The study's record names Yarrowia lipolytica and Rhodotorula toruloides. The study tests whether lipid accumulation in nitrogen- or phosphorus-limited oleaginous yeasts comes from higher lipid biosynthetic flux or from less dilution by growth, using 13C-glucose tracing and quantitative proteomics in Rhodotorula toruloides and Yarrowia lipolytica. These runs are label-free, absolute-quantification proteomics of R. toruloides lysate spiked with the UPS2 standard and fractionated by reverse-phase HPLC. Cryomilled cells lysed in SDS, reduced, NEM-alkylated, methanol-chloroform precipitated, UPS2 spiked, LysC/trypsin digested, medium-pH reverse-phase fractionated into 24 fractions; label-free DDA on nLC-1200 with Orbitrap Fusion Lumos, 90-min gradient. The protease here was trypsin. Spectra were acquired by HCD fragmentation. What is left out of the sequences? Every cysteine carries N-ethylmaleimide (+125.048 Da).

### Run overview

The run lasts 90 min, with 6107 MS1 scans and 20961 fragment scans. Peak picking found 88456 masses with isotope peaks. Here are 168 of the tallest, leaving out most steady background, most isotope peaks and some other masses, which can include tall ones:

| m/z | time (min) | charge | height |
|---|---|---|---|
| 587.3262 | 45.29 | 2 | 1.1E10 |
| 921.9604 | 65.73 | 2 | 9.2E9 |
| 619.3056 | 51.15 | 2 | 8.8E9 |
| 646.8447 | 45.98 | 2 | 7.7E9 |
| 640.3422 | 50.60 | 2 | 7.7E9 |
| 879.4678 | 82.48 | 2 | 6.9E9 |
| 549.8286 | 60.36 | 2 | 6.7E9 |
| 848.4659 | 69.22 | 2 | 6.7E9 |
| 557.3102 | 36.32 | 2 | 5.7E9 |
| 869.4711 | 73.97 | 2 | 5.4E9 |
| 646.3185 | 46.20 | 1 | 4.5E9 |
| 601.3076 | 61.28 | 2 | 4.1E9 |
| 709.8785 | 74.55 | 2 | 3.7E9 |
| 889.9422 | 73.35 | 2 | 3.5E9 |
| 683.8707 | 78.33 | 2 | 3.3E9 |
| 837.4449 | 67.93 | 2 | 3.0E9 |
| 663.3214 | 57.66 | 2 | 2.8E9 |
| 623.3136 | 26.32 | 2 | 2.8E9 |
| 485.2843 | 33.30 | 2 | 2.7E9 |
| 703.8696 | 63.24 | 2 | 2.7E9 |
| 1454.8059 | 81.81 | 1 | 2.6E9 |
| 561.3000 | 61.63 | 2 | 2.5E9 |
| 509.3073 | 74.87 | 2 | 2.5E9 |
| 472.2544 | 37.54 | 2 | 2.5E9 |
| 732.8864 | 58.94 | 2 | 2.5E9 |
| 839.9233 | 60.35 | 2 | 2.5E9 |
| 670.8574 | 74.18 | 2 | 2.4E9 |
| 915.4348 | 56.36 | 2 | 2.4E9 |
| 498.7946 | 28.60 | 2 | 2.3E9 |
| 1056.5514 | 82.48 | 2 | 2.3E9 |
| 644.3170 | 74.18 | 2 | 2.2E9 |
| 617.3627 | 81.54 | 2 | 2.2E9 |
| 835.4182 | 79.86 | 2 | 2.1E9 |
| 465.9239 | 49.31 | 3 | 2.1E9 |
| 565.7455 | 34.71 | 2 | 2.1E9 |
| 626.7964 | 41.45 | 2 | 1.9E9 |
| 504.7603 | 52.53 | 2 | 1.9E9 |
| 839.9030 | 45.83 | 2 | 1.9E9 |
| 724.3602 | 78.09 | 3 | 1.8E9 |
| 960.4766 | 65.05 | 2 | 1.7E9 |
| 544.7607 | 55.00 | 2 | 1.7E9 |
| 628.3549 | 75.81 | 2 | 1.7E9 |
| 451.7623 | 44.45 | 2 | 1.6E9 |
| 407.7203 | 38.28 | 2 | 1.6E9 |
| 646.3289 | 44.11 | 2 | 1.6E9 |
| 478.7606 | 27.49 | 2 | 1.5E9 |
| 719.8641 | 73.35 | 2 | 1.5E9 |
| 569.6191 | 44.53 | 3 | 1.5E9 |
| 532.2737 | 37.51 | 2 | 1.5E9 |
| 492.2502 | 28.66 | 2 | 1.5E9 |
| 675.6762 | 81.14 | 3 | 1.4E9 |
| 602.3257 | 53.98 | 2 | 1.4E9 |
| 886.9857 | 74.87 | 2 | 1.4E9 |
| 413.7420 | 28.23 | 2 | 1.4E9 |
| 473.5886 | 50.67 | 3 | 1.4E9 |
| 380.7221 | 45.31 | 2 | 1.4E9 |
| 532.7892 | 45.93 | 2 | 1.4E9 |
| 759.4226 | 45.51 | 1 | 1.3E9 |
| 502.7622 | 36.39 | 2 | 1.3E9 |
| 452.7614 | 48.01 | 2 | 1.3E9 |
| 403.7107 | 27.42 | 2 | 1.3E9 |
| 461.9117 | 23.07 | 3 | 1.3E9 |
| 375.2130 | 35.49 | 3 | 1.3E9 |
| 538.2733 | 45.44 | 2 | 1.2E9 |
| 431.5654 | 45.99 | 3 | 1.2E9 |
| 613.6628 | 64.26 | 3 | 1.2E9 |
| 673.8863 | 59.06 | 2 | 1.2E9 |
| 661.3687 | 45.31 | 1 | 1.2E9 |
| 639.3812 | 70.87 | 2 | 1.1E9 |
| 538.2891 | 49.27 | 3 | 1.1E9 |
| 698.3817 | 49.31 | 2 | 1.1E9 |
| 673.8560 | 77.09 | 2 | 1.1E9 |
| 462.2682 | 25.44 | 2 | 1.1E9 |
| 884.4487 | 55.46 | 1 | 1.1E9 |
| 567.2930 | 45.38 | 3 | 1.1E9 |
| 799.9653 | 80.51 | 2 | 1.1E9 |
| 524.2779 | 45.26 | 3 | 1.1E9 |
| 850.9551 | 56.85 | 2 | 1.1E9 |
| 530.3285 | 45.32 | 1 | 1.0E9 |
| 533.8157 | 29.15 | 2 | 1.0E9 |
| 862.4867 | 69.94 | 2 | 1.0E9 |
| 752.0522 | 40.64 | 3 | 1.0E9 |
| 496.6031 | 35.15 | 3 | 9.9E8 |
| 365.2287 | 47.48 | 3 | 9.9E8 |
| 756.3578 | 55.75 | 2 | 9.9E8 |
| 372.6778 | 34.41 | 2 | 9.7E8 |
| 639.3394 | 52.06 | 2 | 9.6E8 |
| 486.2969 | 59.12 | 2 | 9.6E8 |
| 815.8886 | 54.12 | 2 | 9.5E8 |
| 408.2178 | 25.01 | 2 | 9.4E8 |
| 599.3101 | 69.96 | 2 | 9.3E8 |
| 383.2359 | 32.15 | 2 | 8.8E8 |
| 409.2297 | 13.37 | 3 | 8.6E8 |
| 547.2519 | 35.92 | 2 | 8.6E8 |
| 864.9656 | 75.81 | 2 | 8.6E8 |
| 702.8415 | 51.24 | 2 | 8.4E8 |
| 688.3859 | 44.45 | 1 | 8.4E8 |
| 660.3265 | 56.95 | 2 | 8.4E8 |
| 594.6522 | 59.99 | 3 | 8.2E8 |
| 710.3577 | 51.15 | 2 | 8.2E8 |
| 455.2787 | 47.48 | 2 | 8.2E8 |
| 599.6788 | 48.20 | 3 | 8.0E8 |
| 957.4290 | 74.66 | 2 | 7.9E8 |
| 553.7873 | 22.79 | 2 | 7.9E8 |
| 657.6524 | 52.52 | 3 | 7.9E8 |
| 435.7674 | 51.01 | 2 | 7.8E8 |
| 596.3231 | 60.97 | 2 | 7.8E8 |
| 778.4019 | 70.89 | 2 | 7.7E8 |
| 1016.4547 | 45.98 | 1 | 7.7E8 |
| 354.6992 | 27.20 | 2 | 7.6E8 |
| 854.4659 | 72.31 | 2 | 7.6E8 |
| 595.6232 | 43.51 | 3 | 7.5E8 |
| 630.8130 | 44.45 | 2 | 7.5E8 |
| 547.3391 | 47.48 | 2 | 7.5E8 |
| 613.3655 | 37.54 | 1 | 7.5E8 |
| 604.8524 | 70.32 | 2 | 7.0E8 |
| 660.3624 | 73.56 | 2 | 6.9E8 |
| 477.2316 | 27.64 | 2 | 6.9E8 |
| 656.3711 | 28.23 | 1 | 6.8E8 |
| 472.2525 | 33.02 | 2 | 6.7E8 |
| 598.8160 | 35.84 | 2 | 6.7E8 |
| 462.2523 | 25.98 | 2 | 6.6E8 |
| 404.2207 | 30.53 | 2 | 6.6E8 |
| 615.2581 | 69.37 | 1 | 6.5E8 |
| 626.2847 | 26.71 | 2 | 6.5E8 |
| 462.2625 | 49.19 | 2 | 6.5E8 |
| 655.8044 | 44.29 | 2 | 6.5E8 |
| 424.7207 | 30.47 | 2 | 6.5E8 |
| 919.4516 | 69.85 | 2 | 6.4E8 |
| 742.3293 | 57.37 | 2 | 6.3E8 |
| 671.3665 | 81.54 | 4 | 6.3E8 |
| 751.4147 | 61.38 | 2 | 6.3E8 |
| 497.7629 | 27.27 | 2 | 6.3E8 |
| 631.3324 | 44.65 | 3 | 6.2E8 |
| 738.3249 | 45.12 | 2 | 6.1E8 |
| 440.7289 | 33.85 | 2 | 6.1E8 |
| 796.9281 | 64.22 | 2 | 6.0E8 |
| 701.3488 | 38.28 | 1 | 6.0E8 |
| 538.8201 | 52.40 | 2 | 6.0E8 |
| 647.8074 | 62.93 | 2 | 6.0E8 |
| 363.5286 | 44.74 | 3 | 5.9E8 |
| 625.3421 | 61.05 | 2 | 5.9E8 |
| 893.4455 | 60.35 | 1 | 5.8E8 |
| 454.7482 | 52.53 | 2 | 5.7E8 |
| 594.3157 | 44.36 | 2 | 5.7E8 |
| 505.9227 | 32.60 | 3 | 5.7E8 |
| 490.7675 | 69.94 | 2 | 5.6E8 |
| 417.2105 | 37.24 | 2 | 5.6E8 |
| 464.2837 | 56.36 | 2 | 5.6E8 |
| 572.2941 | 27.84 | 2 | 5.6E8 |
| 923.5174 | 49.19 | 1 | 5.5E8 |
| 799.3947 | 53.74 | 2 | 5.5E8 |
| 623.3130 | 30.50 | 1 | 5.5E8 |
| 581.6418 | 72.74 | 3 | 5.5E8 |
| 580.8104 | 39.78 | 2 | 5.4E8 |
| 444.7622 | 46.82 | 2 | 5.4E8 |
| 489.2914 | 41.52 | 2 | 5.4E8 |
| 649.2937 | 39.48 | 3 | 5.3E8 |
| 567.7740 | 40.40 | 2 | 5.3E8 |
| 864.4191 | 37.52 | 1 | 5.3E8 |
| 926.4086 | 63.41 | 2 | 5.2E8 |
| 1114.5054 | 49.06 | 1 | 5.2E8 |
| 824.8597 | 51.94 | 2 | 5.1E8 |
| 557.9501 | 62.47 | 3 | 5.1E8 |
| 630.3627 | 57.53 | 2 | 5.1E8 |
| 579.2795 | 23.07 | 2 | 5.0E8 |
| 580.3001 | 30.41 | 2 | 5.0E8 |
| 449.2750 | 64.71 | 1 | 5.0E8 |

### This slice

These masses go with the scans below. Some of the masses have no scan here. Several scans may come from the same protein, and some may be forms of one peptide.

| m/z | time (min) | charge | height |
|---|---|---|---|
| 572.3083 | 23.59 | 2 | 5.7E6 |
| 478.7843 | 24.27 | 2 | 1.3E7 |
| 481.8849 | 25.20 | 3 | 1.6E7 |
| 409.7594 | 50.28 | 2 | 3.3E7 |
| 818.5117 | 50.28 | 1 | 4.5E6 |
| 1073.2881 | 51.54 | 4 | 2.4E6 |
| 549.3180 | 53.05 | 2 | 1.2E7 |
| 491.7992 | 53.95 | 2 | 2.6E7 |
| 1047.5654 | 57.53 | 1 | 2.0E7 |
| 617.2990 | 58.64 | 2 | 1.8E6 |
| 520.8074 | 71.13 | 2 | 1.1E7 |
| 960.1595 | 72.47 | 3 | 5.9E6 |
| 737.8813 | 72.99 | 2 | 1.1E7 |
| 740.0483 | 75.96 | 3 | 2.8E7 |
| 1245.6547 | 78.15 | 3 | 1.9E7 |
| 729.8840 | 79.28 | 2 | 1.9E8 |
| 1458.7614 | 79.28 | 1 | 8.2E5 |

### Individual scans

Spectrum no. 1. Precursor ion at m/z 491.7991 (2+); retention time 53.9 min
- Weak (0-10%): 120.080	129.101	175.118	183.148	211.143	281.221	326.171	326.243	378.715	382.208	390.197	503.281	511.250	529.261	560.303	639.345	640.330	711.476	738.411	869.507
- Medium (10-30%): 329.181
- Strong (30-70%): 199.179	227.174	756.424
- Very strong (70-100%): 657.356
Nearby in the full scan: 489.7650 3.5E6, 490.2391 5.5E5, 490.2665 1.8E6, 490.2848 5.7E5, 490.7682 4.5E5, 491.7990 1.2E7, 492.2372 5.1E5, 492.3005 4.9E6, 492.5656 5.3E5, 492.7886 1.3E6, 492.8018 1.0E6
Proposed sequence: ILVPGINEK
Reliability: firm
Source protein: Peptidase M20 dimerisation domain-containing protein (AAT19DRAFT_10210, A0A2T0A026)
Fragment matches: 129.10 [y1-H2O], 199.18 [a2], 227.17 [b2], 326.24 [b3], 329.18 [y6 2+], 378.72 [y7 2+], 382.21 [PGIN internal], 390.20 [y3], 503.28 [y4], 511.25 [PGINE internal], 560.30 [y5], 639.35 [y6-H2O], 640.33 [y6-NH3], 657.36 [y6], 738.41 [y7-H2O], 756.42 [y7], 869.51 [y8]

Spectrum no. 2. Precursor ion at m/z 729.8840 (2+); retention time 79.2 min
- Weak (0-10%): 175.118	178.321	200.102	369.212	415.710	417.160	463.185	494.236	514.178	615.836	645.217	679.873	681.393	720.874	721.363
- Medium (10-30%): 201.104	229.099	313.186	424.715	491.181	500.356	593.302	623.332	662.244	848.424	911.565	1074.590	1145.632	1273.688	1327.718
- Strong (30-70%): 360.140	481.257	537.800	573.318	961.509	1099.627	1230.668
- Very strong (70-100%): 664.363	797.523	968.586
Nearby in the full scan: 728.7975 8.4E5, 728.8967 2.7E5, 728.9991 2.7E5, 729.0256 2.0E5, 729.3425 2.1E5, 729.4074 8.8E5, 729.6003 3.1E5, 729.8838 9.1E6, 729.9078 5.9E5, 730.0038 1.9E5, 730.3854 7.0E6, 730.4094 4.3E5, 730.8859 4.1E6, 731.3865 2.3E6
Proposed sequence: MPMMGNPTVLVLR
Reliability: firm
Source protein: T-complex protein 1 subunit eta (FGENESH: predicted gene_1.52, A0A0K3CAL2)
Fragment matches: 175.12 [y1], 201.10 [a2], 229.10 [b2], 360.14 [b3], 417.16 [PMMG internal], 463.19 [a4], 491.18 [b4], 500.36 [y4], 615.84 [y11 2+], 645.22 [b6-NH3], 662.24 [b6], 664.36 [y12 2+], 720.87 [precursor-H2O 2+], 797.52 [y7], 911.57 [y8], 968.59 [y9], 1099.63 [y10], 1230.67 [y11], 1327.72 [y12]

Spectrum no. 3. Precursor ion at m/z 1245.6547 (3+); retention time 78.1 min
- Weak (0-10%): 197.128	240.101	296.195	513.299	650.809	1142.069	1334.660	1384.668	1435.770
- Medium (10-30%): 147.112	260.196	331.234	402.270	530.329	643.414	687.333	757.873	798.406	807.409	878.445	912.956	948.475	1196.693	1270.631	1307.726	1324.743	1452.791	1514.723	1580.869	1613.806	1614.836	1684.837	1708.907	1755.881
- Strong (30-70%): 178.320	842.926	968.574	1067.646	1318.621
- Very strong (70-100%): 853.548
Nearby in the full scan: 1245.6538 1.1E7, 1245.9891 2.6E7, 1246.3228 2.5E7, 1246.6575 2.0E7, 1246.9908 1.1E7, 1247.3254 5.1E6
Proposed sequence: SSTASPRPSTSSATPVVAASALQQQQEVDPLLQAAIK
Reliability: firm
Source protein: 2-(3-amino-3-carboxypropyl)histidine synthase subunit 1 (FGENESH: predicted gene_2.398, A0A0K3C918)
Fragment matches: 147.11 [y1], 197.13 [PV internal], 260.20 [y2], 296.20 [PVV internal], 331.23 [y3], 402.27 [y4], 513.30 [y5-NH3], 530.33 [y5], 643.41 [y6], 650.81 [b14-H2O 2+], 687.33 [b7], 757.87 [b16 2+], 798.41 [b17-H2O 2+], 807.41 [b17 2+], 842.93 [b18 2+], 853.55 [y8], 878.45 [b19 2+], 912.96 [b20-H2O 2+], 948.48 [b21-H2O 2+], 968.57 [y9], 1067.65 [y10], 1142.07 [b24 2+], 1196.69 [y11], 1307.73 [y12-NH3], 1318.62 [b14], 1324.74 [y12], 1334.66 [b27 2+], 1435.77 [y13-NH3], 1452.79 [y13], 1514.72 [b16], 1580.87 [y14], 1613.81 [b17], 1684.84 [b18], 1708.91 [y15], 1755.88 [b19]

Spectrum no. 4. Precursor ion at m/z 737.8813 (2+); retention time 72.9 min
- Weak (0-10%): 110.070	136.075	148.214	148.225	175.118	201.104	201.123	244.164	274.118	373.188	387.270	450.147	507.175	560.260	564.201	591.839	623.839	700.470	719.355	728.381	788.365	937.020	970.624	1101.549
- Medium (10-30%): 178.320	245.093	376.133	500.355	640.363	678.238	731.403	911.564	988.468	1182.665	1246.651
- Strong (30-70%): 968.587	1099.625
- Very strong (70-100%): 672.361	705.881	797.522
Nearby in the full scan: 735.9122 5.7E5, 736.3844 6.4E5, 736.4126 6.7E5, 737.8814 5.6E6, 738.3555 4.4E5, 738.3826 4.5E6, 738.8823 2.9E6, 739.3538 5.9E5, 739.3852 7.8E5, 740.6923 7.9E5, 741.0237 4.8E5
Relative to scan 2, the neutral mass is about 15.99 Da heavier. The peaks in common include scan 2's y1, y4, y7, y8, y9 and y10. Moved by the same mass, divided by the ion's charge: that scan's b3 to 376.13, b4 to 507.18, b6 to 678.24, y11 to 1246.65, y11 2+ to 623.84.
Proposed sequence: MPM(ox)MGNPTVLVLR
Reliability: firm
Source protein: T-complex protein 1 subunit eta (FGENESH: predicted gene_1.52, A0A0K3CAL2)
Fragment matches: 175.12 [y1], 201.10 [a2], 201.12 [TV internal], 245.09 [PM(ox) internal], 376.13 [b3], 387.27 [y3], 450.15 [M(ox)MGN internal], 500.36 [y4], 507.18 [b4], 564.20 [b5], 591.84 [y11-CH4SO 2+], 623.84 [y11 2+], 640.36 [y12-CH4SO 2+], 672.36 [y12 2+], 678.24 [b6], 700.47 [y6], 705.88 [precursor-CH4SO 2+], 797.52 [y7], 911.56 [y8], 968.59 [y9], 1099.63 [y10], 1182.67 [y11-CH4SO], 1246.65 [y11]

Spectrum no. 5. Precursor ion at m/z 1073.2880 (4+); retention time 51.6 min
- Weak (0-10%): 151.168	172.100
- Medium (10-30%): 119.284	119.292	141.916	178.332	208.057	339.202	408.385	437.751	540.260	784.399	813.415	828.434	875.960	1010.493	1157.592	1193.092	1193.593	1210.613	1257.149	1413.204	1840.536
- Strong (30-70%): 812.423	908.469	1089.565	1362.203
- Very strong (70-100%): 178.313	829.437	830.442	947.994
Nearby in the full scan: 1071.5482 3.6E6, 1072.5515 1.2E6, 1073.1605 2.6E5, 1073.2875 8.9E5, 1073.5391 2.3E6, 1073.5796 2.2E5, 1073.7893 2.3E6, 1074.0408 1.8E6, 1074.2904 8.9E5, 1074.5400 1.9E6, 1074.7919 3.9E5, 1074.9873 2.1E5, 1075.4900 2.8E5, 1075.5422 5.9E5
Proposed sequence: TPSTHSGVSGVSIQQTPLQAYQQPPVQQQQPQPQQQHAR
Reliability: tentative
Source protein: Cell division control protein (AAT19DRAFT_9270, A0A2T0AJP0), if the peptide is right
Fragment matches: 540.26 [b12-H2O 2+], 784.40 [b16 2+], 908.47 [y23 3+], 947.99 [y16 2+], 1010.49 [b11], 1089.57 [y9], 1157.59 [y19 2+], 1193.09 [y20 2+], 1193.59 [y20 2+ isotope], 1210.61 [b13], 1257.15 [y21 2+], 1362.20 [y23 2+]

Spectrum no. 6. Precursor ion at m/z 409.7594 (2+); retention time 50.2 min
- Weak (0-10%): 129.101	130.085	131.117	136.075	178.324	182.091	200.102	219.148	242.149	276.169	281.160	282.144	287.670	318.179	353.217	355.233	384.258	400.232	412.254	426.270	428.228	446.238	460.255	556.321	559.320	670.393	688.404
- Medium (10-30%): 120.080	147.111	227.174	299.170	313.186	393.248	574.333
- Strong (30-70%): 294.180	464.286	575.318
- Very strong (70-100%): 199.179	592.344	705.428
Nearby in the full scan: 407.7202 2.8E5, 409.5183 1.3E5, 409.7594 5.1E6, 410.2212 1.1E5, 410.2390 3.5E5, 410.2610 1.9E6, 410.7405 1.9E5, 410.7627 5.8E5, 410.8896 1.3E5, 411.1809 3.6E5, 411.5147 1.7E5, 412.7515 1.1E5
Proposed sequence: ILQAVFK
Reliability: firm
Source protein: BY PROTMAP: gi|647401265|emb|CDR47393.1| RHTO0S14e02982g1_1 [Rhodosporidium toruloides] (FGENESH: predicted gene_2.623, A0A0K3C9P1)
Fragment matches: 120.08 [immonium F], 129.10 [y1-H2O], 130.09 [y1-NH3], 147.11 [y1], 199.18 [a2], 200.10 [QA internal], 227.17 [b2], 242.15 [LQ internal], 276.17 [y2-H2O], 294.18 [y2], 299.17 [QAV internal], 313.19 [LQA internal], 318.18 [AVF internal], 353.22 [y6 2+], 355.23 [b3], 393.25 [y3], 412.25 [LQAV internal], 426.27 [b4], 446.24 [QAVF internal], 464.29 [y4], 575.32 [y5-NH3], 592.34 [y5], 688.40 [y6-NH3], 705.43 [y6]

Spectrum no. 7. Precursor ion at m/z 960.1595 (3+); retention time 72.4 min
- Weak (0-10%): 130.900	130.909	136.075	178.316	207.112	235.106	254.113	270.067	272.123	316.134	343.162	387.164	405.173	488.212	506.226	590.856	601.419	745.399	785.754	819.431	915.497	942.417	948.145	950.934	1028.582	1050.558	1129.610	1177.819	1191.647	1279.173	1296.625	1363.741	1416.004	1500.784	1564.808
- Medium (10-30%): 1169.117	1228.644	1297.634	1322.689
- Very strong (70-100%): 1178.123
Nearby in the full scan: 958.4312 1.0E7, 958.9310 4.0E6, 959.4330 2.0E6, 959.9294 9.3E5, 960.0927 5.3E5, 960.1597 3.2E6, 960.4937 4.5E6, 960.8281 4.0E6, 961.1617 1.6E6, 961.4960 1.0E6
Proposed sequence: AYSTTPSASGLQTLHTAYIGLGTNLGQR
Reliability: good
Source protein: Pterin-binding domain-containing protein (FGENESH: predicted gene_5.550, A0A0K3CBL3)
Fragment matches: 136.08 [immonium Y], 207.11 [a2], 235.11 [b2], 343.16 [PSAS internal], 405.17 [b4-H2O], 506.23 [b5-H2O], 745.40 [y7], 915.50 [y9], 1028.58 [y10], 1050.56 [y20 2+], 1129.61 [y22 2+], 1169.12 [y23-H2O 2+], 1178.12 [y23 2+], 1191.65 [y11], 1228.64 [y24 2+], 1279.17 [y25 2+], 1322.69 [y26 2+], 1363.74 [y13], 1500.78 [y14]

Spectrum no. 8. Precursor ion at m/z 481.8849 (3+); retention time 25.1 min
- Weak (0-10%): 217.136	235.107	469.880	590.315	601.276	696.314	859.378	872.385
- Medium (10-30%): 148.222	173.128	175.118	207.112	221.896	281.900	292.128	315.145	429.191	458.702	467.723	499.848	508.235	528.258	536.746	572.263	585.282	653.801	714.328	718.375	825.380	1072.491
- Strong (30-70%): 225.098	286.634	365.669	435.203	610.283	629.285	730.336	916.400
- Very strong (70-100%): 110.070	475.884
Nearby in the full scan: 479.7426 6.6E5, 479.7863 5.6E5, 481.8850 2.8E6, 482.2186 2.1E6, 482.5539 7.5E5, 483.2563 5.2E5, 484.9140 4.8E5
Proposed sequence: HSFGVGETGHMER
Reliability: firm
Source protein: Cell division control protein (AAT19DRAFT_9270, A0A2T0AJP0)
Fragment matches: 110.07 [immonium H], 175.12 [y1], 207.11 [SF-CO internal], 225.10 [b2], 235.11 [SF internal], 286.63 [y4 2+], 292.13 [SFG internal], 315.15 [y5 2+], 365.67 [y6 2+], 429.19 [b4], 435.20 [y3], 458.70 [y8 2+], 475.88 [precursor-H2O 3+], 508.24 [y9 2+], 528.26 [b5], 536.75 [y10 2+], 572.26 [y4], 585.28 [b6], 601.28 [y11-H2O 2+], 610.28 [y11 2+], 629.29 [y5], 653.80 [y12 2+], 696.31 [b7-H2O], 714.33 [b7], 730.34 [y6], 859.38 [y7], 872.39 [b9], 916.40 [y8], 1072.49 [y10]

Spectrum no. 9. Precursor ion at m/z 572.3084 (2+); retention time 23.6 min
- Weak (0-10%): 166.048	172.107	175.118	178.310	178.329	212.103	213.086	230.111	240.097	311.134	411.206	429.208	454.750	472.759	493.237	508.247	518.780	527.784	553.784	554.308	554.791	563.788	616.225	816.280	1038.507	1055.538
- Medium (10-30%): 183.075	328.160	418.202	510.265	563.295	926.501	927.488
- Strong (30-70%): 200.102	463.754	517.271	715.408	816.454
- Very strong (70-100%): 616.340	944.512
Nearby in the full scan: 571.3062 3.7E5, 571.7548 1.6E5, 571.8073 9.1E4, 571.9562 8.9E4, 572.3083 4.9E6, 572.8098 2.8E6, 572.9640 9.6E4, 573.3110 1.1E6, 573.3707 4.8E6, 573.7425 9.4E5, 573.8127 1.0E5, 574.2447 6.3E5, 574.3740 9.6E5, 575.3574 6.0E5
Proposed sequence: AQQTVVVNER
Reliability: firm
Source protein: Cell division control protein (AAT19DRAFT_9270, A0A2T0AJP0)
Fragment matches: 172.11 [a2], 175.12 [y1], 183.08 [b2-NH3], 200.10 [b2], 212.10 [QT-H2O internal], 230.11 [QT internal], 311.13 [b3-NH3], 328.16 [b3], 418.20 [y3], 429.21 [b4], 463.75 [y8-H2O 2+], 472.76 [y8 2+], 510.27 [b5-H2O], 517.27 [y4], 527.78 [y9-H2O 2+], 616.34 [y5], 715.41 [y6], 816.45 [y7], 926.50 [y8-H2O], 927.49 [y8-NH3], 944.51 [y8], 1055.54 [y9-NH3]

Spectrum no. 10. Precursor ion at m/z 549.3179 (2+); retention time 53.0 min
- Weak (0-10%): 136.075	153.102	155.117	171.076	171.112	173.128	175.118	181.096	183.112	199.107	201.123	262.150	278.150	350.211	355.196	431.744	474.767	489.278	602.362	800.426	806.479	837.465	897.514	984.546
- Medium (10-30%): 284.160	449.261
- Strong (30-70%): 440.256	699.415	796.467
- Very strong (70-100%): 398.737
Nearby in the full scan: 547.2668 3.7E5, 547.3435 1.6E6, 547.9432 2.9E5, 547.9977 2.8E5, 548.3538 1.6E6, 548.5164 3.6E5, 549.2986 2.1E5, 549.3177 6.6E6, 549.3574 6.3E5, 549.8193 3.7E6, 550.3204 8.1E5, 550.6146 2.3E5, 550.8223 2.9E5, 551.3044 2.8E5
Proposed sequence: LSTPPINLSR
Reliability: firm
Source protein: Acyl-protein thioesterase 1 (AAT19DRAFT_10299, A0A2T0A0C7)
Fragment matches: 171.11 [TP-CO internal], 173.13 [a2], 175.12 [y1], 181.10 [TP-H2O internal], 183.11 [b2-H2O], 199.11 [TP internal], 201.12 [b2], 262.15 [y2], 284.16 [b3-H2O], 350.21 [y6 2+], 398.74 [y7 2+], 440.26 [y8-H2O 2+], 449.26 [y8 2+], 489.28 [y4], 602.36 [y5], 699.42 [y6], 796.47 [y7], 897.51 [y8], 984.55 [y9]

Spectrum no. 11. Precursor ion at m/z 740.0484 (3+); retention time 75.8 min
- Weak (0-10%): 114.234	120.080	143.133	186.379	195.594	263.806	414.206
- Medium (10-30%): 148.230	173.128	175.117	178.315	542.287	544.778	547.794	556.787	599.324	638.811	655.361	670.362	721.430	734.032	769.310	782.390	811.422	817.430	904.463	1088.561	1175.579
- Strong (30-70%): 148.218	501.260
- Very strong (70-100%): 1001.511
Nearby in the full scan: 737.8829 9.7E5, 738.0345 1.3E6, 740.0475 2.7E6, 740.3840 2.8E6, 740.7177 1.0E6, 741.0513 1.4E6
Proposed sequence: TPTELLSSLTSSPSFASTVHR
Reliability: firm
Source protein: Pterin-binding domain-containing protein (FGENESH: predicted gene_5.550, A0A0K3CBL3)
Fragment matches: 120.08 [immonium F], 175.12 [y1], 501.26 [y9 2+], 542.29 [b5], 544.78 [y10 2+], 599.32 [y5], 638.81 [y12 2+], 655.36 [b6], 670.36 [y6], 782.39 [y15 2+], 811.42 [b8-H2O], 817.43 [y7], 904.46 [y8], 1001.51 [y9], 1088.56 [y10], 1175.58 [y11]

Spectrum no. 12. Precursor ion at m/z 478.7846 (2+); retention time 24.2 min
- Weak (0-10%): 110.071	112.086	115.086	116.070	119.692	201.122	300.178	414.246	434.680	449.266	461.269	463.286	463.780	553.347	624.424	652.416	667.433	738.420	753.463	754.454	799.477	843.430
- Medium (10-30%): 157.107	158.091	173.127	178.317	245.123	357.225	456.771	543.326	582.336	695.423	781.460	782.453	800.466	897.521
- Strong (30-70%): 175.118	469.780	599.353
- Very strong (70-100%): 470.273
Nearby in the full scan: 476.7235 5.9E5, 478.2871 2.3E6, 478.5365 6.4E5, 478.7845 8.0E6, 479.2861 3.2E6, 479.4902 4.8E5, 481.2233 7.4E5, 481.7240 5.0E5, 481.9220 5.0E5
Proposed sequence: RGTVPALSR
Reliability: fair
Source protein: DNA-directed RNA polymerase subunit beta (FGENESH: predicted gene_5.606, A0A0K3CF98), if the peptide is right
Fragment matches: 112.09 [immonium R-NH3], 157.11 [y1-H2O], 158.09 [y1-NH3], 173.13 [TV-CO internal], 175.12 [y1], 201.12 [TV internal], 245.12 [y2-NH3], 357.23 [y3-H2O], 414.25 [b4], 469.78 [precursor-H2O 2+], 470.27 [precursor-NH3 2+], 543.33 [y5], 582.34 [b6], 695.42 [b7], 754.45 [a8], 782.45 [b8], 800.47 [y8]

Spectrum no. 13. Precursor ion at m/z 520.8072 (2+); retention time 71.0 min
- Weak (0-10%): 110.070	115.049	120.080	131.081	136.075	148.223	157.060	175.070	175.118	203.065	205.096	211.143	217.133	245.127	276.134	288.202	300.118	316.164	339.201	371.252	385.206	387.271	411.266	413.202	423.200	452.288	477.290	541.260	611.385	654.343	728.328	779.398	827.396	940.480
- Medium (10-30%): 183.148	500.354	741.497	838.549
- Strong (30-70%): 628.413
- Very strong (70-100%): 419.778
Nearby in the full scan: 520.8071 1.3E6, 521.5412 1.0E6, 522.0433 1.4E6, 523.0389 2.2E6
Proposed sequence: SDPLQIVLR
Reliability: firm
Source protein: BY PROTMAP: gi|472585499|gb|EMS23053.1| HSP20-like chaperone domain protein [Rhodosporidium toruloides NP11] gi|647399387|emb|CDR44125.1| RHTO0S09e00144g1_1 [Rhodosporidium toruloides] (FGENESH: predicted gene_11.334, A0A0K3CMR5)
Fragment matches: 175.07 [a2], 175.12 [y1], 183.15 [PL-CO internal], 203.07 [b2], 211.14 [PL internal], 288.20 [y2], 300.12 [b3], 339.20 [PLQ internal], 371.25 [y6 2+], 385.21 [a4], 387.27 [y3], 411.27 [y7-NH3 2+], 413.20 [b4], 419.78 [y7 2+], 452.29 [PLQI internal], 477.29 [y8 2+], 500.35 [y4], 541.26 [b5], 611.39 [y5-NH3], 628.41 [y5], 654.34 [b6], 741.50 [y6], 838.55 [y7]

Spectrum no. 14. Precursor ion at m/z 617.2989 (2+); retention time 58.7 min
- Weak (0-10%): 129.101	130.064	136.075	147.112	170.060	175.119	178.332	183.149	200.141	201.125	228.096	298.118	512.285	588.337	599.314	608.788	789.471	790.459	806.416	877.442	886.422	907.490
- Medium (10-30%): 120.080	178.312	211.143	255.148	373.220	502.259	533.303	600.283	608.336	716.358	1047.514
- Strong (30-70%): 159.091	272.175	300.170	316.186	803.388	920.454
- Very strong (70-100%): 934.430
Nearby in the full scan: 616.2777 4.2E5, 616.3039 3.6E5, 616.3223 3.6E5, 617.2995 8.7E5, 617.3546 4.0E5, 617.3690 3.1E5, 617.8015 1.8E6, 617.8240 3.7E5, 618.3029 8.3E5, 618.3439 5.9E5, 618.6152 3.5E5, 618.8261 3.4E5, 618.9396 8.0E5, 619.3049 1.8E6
Proposed sequence: WLMSVDEPTR
Reliability: firm
Source protein: FGENESH: predicted gene_6.26 protein (FGENESH: predicted gene_6.26, A0A0K3CE77)
Fragment matches: 159.09 [immonium W], 175.12 [y1], 272.18 [a2], 300.17 [b2], 373.22 [y3], 502.26 [y4], 608.79 [precursor-NH3 2+], 716.36 [y6], 803.39 [y7], 934.43 [y8], 1047.51 [y9]

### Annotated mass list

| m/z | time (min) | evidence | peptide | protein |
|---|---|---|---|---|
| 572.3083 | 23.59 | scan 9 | AQQTVVVNER | Cell division control protein (A0A2T0AJP0) |
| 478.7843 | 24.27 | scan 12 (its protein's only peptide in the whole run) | RGTVPALSR (uncertain) | DNA-directed RNA polymerase subunit beta (A0A0K3CF98), if the peptide is right (rests on one peptide) |
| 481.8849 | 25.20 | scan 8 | HSFGVGETGHMER | Cell division control protein (A0A2T0AJP0) |
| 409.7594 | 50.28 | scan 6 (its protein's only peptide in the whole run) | ILQAVFK | BY PROTMAP: gi|647401265|emb|CDR47393.1| RHTO0S14e02982g1_1 [Rhodosporidium toruloides] (A0A0K3C9P1) (rests on one peptide) |
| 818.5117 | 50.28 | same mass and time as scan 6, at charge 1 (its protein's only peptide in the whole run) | ILQAVFK | BY PROTMAP: gi|647401265|emb|CDR47393.1| RHTO0S14e02982g1_1 [Rhodosporidium toruloides] (A0A0K3C9P1) (rests on one peptide) |
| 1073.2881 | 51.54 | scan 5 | TPSTHSGVSGVSIQQTPLQAYQQPPVQQQQPQPQQQHAR (uncertain) | Cell division control protein (A0A2T0AJP0), if the peptide is right |
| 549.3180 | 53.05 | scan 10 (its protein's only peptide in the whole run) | LSTPPINLSR | Acyl-protein thioesterase 1 (A0A2T0A0C7) (rests on one peptide) |
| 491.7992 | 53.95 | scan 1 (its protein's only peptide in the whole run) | ILVPGINEK | Peptidase M20 dimerisation domain-containing protein (A0A2T0A026) (rests on one peptide) |
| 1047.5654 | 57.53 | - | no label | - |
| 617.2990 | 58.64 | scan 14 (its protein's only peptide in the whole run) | WLMSVDEPTR | FGENESH: predicted gene_6.26 protein (A0A0K3CE77) (rests on one peptide) |
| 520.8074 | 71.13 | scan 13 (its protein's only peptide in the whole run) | SDPLQIVLR | BY PROTMAP: gi|472585499|gb|EMS23053.1| HSP20-like chaperone domain protein [Rhodosporidium toruloides NP11] gi|647399387|emb|CDR44125.1| RHTO0S09e00144g1_1 [Rhodosporidium toruloides] (A0A0K3CMR5) (rests on one peptide) |
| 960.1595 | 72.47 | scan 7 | AYSTTPSASGLQTLHTAYIGLGTNLGQR | Pterin-binding domain-containing protein (A0A0K3CBL3) |
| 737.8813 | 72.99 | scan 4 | MPM(ox)MGNPTVLVLR | T-complex protein 1 subunit eta (A0A0K3CAL2) |
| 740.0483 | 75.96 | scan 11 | TPTELLSSLTSSPSFASTVHR | Pterin-binding domain-containing protein (A0A0K3CBL3) |
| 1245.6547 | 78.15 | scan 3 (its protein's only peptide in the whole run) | SSTASPRPSTSSATPVVAASALQQQQEVDPLLQAAIK | 2-(3-amino-3-carboxypropyl)histidine synthase subunit 1 (A0A0K3C918) (rests on one peptide) |
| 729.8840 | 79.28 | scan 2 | MPMMGNPTVLVLR | T-complex protein 1 subunit eta (A0A0K3CAL2) |
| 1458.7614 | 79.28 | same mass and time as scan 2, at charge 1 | MPMMGNPTVLVLR | T-complex protein 1 subunit eta (A0A0K3CAL2) |

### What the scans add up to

- Scans 7 and 11: 2 peptides of Pterin-binding domain-containing protein (FGENESH: predicted gene_5.550, A0A0K3CBL3). These scans cover residues 314-341 and 484-504 of its 1185 residues.
- Scans 8 and 9: 2 peptides of Cell division control protein (AAT19DRAFT_9270, A0A2T0AJP0). These scans cover residues 106-118 and 219-228 of its 1002 residues. Scan 5 may belong here too.